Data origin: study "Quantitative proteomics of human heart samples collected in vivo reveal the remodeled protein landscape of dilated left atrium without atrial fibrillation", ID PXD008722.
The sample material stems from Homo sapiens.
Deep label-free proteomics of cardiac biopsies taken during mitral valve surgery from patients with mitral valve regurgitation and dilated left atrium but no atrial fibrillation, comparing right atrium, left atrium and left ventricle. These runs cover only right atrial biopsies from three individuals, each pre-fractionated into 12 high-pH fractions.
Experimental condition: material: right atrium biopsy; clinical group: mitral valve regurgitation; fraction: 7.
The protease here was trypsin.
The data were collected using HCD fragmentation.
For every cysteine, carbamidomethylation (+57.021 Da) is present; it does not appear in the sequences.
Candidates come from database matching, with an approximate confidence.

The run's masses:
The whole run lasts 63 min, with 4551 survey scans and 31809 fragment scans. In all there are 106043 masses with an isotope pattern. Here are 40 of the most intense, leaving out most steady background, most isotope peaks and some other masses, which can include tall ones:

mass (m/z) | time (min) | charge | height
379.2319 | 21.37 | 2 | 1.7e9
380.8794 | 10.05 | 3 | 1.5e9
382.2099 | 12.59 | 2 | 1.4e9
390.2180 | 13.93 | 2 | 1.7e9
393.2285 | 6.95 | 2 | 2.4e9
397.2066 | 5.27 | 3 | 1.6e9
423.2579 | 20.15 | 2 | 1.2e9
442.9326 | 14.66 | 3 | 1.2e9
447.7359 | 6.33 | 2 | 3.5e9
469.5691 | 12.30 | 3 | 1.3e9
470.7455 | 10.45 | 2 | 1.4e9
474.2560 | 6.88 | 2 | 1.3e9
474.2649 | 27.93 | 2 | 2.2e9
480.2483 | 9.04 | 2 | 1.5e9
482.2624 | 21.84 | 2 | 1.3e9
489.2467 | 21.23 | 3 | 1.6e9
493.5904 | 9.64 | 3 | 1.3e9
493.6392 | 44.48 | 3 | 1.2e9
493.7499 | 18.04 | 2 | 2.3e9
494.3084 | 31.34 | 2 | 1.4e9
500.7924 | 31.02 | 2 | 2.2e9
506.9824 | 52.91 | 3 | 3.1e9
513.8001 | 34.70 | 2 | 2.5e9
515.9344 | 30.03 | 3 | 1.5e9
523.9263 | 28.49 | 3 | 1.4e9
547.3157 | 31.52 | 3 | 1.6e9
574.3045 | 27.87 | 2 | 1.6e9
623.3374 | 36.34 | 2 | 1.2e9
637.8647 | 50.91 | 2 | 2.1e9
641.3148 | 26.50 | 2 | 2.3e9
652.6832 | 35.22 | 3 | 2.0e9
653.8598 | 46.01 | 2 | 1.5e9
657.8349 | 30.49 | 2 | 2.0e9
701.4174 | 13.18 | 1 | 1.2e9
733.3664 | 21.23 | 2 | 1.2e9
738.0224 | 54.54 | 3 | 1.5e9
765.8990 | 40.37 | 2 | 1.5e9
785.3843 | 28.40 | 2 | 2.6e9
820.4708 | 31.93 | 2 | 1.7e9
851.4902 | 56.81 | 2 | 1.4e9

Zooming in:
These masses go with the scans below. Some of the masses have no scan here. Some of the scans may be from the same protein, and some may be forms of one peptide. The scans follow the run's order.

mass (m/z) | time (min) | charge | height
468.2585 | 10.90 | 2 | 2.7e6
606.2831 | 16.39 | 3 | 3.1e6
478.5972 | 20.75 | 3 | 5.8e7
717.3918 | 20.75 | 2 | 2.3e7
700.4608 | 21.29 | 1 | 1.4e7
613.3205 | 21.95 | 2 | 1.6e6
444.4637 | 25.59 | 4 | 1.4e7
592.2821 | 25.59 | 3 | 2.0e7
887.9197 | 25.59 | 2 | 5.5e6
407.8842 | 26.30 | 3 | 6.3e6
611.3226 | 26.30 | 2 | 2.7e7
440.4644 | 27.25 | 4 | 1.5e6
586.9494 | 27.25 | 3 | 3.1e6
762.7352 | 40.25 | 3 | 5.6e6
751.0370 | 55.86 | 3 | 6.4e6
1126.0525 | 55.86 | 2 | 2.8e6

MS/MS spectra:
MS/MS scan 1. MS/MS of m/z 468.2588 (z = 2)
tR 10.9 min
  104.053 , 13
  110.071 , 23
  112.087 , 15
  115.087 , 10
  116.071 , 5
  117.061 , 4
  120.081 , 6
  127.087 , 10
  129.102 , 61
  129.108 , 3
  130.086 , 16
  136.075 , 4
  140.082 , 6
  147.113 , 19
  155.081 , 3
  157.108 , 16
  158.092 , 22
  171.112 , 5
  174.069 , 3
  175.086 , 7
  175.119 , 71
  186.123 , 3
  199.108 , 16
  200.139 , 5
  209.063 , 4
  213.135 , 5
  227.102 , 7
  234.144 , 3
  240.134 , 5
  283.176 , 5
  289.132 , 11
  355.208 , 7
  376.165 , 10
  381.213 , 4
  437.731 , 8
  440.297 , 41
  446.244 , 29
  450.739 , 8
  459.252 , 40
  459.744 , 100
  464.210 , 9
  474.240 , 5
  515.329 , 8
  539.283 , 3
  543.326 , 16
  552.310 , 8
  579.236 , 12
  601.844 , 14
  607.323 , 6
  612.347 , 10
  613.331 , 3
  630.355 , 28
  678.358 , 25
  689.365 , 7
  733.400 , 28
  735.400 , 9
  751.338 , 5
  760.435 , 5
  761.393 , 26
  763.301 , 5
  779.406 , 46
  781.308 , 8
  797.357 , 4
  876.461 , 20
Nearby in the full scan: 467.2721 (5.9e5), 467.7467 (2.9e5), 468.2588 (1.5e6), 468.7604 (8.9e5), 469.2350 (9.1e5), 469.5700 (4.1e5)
First choice: RTATLSMR (99%)
Protein: BCL2/adenovirus E1B 19 kDa protein-interacting protein 3 (BNIP3, Q12983)
Explained peaks: 175.119 y1, 607.323 y5, 678.358 y6, 779.406 y7, 543.326 b5, 630.355 b6, 761.393 b7, 157.108 y1-H2O, 158.092 y1-NH3, 289.132 y2-NH3, 376.165 y3-NH3, 612.347 b6-H2O, 613.331 b6-NH3, 515.329 a5, 733.400 a7, 459.252 p-H2O²⁺, 459.744 p-NH3²⁺, 104.053 imm M, 112.087 imm R-NH3

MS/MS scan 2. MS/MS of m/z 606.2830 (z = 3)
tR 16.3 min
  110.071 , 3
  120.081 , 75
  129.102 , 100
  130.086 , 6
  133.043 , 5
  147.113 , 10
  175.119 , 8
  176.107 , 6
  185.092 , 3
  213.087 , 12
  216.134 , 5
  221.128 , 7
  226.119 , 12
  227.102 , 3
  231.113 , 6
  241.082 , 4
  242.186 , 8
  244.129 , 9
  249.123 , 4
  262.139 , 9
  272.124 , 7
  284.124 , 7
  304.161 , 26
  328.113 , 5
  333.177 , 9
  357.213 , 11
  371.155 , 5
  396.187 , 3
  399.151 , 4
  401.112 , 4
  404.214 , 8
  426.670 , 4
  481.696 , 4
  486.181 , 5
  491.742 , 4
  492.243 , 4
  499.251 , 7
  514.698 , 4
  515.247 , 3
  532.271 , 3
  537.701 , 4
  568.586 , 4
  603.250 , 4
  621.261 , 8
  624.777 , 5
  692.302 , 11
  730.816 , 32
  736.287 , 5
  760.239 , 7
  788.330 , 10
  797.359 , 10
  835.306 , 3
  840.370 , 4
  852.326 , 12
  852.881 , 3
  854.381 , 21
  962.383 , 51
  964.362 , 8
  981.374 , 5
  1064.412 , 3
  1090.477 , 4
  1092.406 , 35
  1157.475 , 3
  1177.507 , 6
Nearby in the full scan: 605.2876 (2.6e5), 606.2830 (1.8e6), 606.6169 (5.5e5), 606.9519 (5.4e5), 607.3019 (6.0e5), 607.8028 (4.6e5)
First choice: no confident match

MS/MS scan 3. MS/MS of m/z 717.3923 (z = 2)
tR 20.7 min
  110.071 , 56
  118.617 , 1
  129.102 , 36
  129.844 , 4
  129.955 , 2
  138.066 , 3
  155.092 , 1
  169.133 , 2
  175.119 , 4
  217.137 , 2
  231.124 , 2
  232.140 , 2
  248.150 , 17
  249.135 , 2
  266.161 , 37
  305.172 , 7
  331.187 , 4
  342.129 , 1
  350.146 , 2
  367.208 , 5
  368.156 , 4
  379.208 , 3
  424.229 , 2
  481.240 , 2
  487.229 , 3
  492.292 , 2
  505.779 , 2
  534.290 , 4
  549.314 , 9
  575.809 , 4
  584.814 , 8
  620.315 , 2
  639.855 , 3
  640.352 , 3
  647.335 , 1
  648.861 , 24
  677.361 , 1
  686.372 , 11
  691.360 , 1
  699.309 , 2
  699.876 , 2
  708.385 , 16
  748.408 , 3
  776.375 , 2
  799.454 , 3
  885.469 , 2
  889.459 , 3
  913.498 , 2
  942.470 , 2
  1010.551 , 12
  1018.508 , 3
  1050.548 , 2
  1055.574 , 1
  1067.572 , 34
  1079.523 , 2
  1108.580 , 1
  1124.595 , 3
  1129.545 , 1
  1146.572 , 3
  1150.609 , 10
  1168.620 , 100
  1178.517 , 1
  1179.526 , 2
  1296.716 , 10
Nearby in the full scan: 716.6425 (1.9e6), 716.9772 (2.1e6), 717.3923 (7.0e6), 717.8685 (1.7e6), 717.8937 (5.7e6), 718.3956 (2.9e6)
First choice: HKTGPNLHGLFGR (99%)
Protein: Cytochrome c (CYCS, P99999)
Explained peaks: 175.119 y1, 232.140 y2, 379.208 y3, 492.292 y4, 549.314 y5, 686.372 y6, 799.454 y7, 913.498 y8, 1010.551 y9, 505.779 y9²⁺, 1067.572 y10, 534.290 y10²⁺, 1168.620 y11, 584.814 y11²⁺, 1296.716 y12, 648.861 y12²⁺, 266.161 b2, 367.208 b3, 424.229 b4, 748.408 b7, 885.469 b8, 1055.574 b10, 1050.548 y10-NH3, 1150.609 y11-H2O, 575.809 y11-H2O²⁺, 639.855 y12-H2O²⁺, 640.352 y12-NH3²⁺, 248.150 b2-H2O, 249.135 b2-NH3, 708.385 p-H2O²⁺, 110.071 imm H

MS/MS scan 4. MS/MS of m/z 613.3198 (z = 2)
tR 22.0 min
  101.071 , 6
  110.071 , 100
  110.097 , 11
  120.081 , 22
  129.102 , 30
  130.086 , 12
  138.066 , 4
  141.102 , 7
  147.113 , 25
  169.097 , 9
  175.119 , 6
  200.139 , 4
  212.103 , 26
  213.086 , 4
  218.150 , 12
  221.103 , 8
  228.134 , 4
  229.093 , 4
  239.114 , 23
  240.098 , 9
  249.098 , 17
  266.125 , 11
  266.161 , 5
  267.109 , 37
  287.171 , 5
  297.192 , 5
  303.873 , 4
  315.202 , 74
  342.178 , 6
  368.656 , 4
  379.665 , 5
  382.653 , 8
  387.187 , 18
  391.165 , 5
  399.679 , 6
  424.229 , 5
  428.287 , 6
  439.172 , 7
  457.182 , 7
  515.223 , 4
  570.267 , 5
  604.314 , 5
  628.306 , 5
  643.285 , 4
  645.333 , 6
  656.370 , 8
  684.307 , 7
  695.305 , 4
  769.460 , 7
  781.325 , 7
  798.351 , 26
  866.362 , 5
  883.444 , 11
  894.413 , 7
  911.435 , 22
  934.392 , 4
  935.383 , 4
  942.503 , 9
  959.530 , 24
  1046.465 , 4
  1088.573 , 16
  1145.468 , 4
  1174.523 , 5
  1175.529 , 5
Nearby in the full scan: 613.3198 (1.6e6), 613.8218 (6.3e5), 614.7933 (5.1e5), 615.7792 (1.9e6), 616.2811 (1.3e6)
First choice: HEW[Trp->Kynurenin]LNNLPAK (90%)
Protein: Myosin light chain kinase 3 (MYLK3, Q32MK0)
Explained peaks: 147.113 y1, 218.150 y2, 315.202 y3, 428.287 y4, 656.370 y6, 769.460 y7, 959.530 y8, 1088.573 y9, 267.109 b2, 457.182 b3, 570.267 b4, 684.307 b5, 798.351 b6, 399.679 b6²⁺, 911.435 b7, 129.102 y1-H2O, 130.086 y1-NH3, 200.139 y2-H2O, 297.192 y3-H2O, 942.503 y8-NH3, 249.098 b2-H2O, 439.172 b3-H2O, 781.325 b6-NH3, 391.165 b6-NH3²⁺, 894.413 b7-NH3, 239.114 a2, 883.444 a7, 604.314 p-H2O²⁺, 141.102 internal PA-CO, 169.097 internal PA, 228.134 internal LN, 229.093 internal NN, 342.178 internal LNN, 110.071 imm H

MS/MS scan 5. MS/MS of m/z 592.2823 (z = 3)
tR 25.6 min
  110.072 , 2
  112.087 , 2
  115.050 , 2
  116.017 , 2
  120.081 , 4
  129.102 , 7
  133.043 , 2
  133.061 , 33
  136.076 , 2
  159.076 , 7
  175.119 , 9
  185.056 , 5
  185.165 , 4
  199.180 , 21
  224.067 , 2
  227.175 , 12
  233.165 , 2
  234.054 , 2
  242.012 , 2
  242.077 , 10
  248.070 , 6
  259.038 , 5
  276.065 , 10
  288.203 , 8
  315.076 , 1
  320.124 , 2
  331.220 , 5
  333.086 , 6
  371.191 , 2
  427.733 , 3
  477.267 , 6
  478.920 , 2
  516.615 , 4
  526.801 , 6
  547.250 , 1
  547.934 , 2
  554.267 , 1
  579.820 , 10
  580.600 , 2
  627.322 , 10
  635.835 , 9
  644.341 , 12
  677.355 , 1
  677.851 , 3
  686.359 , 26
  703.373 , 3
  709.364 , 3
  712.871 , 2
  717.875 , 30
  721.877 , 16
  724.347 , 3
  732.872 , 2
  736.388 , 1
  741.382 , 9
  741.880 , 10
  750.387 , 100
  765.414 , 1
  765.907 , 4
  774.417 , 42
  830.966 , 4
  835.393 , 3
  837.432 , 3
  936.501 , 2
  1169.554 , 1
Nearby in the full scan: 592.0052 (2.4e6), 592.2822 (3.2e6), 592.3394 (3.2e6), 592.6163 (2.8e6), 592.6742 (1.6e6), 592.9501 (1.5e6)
First choice: DCGATW[Dioxidation]VVLGHSERR (90%)
Protein: Triosephosphate isomerase (TPI1, P60174)
Explained peaks: 175.119 y1, 331.220 y2, 741.382 y6, 371.191 y6²⁺, 427.733 y7²⁺, 477.267 y8²⁺, 526.801 y9²⁺, 635.835 y10²⁺, 686.359 y11²⁺, 721.877 y12²⁺, 750.387 y13²⁺, 276.065 b2, 333.086 b3, 724.347 y6-NH3, 837.432 y7-NH3, 936.501 y8-NH3, 627.322 y10-NH3²⁺, 677.355 y11-H2O²⁺, 677.851 y11-NH3²⁺, 712.871 y12-H2O²⁺, 741.880 y13-NH3²⁺, 315.076 b3-H2O, 248.070 a2, 320.124 internal TW[Dioxidation], 110.072 imm H, 112.087 imm R-NH3, 133.043 imm C(cam)

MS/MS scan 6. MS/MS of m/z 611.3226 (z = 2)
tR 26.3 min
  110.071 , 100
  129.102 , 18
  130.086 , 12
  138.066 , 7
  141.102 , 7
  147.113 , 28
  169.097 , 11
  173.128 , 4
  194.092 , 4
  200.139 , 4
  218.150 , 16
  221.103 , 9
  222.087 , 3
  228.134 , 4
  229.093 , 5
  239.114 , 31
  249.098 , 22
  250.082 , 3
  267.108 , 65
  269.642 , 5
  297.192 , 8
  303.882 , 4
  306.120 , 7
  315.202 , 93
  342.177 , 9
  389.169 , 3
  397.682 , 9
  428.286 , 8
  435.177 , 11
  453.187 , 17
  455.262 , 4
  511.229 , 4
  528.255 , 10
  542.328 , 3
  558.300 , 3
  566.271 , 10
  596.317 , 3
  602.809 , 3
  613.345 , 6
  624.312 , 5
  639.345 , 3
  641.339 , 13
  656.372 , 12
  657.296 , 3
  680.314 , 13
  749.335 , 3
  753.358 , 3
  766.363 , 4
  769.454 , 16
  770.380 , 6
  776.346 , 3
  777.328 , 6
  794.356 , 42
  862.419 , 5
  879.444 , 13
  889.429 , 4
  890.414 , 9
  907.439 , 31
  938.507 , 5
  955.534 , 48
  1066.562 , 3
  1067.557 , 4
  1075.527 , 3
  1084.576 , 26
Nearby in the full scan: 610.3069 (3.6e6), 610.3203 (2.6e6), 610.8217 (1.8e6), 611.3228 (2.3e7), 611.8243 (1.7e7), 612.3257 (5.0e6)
Relative to scan 4, this peptide measures about 3.99 Da lighter. Shared peaks include that scan's b2, y1, y2, y3, y4, y6 and y7. Moved by the same mass, divided by the ion's charge: scan 4's b3 to 453.187, b4 to 566.271, b5 to 680.314, b6 to 794.356, b6²⁺ to 397.682.
First choice: HEWLNNLPAK (99%)
Protein: Myosin light chain kinase 3 (MYLK3, Q32MK0)
Explained peaks: 147.113 y1, 218.150 y2, 315.202 y3, 428.286 y4, 542.328 y5, 656.372 y6, 769.454 y7, 955.534 y8, 1084.576 y9, 267.108 b2, 453.187 b3, 566.271 b4, 680.314 b5, 794.356 b6, 397.682 b6²⁺, 907.439 b7, 1075.527 b9, 129.102 y1-H2O, 130.086 y1-NH3, 200.139 y2-H2O, 297.192 y3-H2O, 639.345 y6-NH3, 938.507 y8-NH3, 1066.562 y9-H2O, 1067.557 y9-NH3, 249.098 b2-H2O, 435.177 b3-H2O, 776.346 b6-H2O, 777.328 b6-NH3, 389.169 b6-NH3²⁺, 889.429 b7-H2O, 890.414 b7-NH3, 239.114 a2, 766.363 a6, 879.444 a7, 602.809 p-NH3²⁺, 141.102 internal PA-CO, 169.097 internal PA, 228.134 internal LN, 229.093 internal NN, 342.177 internal LNN, 455.262 internal LNNL, 528.255 internal WLNN, 110.071 imm H

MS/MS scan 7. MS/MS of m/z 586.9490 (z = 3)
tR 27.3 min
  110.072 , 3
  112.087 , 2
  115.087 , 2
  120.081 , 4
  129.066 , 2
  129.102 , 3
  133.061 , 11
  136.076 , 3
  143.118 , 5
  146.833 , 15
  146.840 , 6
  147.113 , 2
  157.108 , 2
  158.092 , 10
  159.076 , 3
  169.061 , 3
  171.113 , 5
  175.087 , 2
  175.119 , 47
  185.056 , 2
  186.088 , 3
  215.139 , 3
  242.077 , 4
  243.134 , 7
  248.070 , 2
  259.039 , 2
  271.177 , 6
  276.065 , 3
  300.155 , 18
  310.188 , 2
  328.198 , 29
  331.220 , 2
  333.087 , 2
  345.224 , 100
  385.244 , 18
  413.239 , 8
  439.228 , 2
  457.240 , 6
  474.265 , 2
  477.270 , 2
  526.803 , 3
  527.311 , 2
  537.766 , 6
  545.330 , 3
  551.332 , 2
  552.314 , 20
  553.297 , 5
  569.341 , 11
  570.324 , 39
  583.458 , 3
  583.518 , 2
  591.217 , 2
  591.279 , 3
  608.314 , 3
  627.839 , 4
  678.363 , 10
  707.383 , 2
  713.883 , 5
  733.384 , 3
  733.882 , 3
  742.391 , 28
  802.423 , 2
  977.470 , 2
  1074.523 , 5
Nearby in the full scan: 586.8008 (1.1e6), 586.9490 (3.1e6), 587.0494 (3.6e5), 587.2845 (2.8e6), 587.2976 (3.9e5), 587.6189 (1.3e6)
Relative to scan 5, this peptide measures about 16.00 Da lighter. Recurring here: that scan's b2, b3, y1, y2, y8²⁺ and y9²⁺. Shifted by that mass, divided by the ion's charge: that scan's y10²⁺ to 627.839, y11²⁺ to 678.363, y12²⁺ to 713.883, y13²⁺ to 742.391.
First choice: DCGATW[Oxidation]VVLGHSERR (90%)
Protein: Triosephosphate isomerase (TPI1, P60174)
Explained peaks: 175.119 y1, 331.220 y2, 477.270 y8²⁺, 526.803 y9²⁺, 627.839 y10²⁺, 678.363 y11²⁺, 713.883 y12²⁺, 742.391 y13²⁺, 276.065 b2, 333.087 b3, 157.108 y1-H2O, 158.092 y1-NH3, 733.384 y13-H2O²⁺, 733.882 y13-NH3²⁺, 248.070 a2, 110.072 imm H, 112.087 imm R-NH3

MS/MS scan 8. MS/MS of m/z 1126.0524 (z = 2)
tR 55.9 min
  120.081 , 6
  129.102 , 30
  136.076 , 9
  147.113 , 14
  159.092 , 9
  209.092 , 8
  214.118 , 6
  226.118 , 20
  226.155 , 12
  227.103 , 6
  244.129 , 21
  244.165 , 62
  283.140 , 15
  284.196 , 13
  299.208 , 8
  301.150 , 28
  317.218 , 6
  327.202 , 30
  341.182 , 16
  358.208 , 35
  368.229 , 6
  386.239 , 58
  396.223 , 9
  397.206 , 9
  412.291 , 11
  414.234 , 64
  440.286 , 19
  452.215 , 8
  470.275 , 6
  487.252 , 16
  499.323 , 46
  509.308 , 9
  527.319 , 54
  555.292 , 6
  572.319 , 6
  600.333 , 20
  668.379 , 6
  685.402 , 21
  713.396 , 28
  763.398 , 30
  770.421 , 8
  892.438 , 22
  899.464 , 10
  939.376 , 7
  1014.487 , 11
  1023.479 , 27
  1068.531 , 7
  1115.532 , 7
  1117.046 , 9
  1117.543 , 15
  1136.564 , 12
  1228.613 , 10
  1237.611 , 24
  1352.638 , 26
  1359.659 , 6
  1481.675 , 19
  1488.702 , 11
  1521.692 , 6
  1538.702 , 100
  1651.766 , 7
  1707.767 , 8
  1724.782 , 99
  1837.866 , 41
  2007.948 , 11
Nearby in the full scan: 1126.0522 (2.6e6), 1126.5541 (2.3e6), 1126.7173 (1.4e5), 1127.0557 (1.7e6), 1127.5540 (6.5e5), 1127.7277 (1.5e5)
First choice: N[Deamidated]KGIIWGEDTLMEYLENPK (99%)
Protein: Cytochrome c (CYCS, P99999)
Explained peaks: 147.113 y1, 244.165 y2, 358.208 y3, 487.252 y4, 600.333 y5, 763.398 y6, 892.438 y7, 1023.479 y8, 1136.564 y9, 1237.611 y10, 1352.638 y11, 1481.675 y12, 1538.702 y13, 1724.782 y14, 1837.866 y15, 1068.531 y18²⁺, 244.129 b2, 301.150 b3, 414.234 b4, 527.319 b5, 713.396 b6, 770.421 b7, 899.464 b8, 1014.487 b9, 1115.532 b10, 1228.613 b11, 1359.659 b12, 1488.702 b13, 1651.766 b14, 2007.948 b17, 129.102 y1-H2O, 226.155 y2-H2O, 341.182 y3-NH3, 1707.767 y14-NH3, 226.118 b2-H2O, 227.103 b2-NH3, 283.140 b3-H2O, 396.223 b4-H2O, 397.206 b4-NH3, 509.308 b5-H2O, 386.239 a4, 499.323 a5, 685.402 a6, 1117.046 p-H2O²⁺, 1117.543 p-NH3²⁺, 284.196 internal GII, 299.208 internal KGI, 412.291 internal KGII, 470.275 internal GIIW, 136.076 imm Y, 159.092 imm W

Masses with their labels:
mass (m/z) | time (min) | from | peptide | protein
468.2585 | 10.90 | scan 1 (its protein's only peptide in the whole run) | RTATLSMR | BNIP3 (rests on one peptide)
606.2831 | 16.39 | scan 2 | not assigned | -
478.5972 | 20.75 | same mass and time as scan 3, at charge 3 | HKTGPNLHGLFGR | CYCS
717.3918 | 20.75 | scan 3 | HKTGPNLHGLFGR | CYCS
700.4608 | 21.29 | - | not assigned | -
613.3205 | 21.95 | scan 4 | HEW[Trp->Kynurenin]LNNLPAK | MYLK3
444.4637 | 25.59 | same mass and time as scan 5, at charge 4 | DCGATW[Dioxidation]VVLGHSERR | TPI1
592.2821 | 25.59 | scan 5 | DCGATW[Dioxidation]VVLGHSERR | TPI1
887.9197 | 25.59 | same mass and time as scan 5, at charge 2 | DCGATW[Dioxidation]VVLGHSERR | TPI1
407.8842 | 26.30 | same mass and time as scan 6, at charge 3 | HEWLNNLPAK | MYLK3
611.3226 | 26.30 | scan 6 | HEWLNNLPAK | MYLK3
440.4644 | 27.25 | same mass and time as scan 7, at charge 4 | DCGATW[Oxidation]VVLGHSERR | TPI1
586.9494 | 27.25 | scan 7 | DCGATW[Oxidation]VVLGHSERR | TPI1
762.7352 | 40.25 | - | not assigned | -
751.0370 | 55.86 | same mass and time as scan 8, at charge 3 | N[Deamidated]KGIIWGEDTLMEYLENPK | CYCS
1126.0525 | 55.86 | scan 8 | N[Deamidated]KGIIWGEDTLMEYLENPK | CYCS

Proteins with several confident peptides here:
- Scans 3 and 8: 2 peptides of Cytochrome c (CYCS, P99999). These scans cover residues 27-39 and 55-73 of its 105 residues.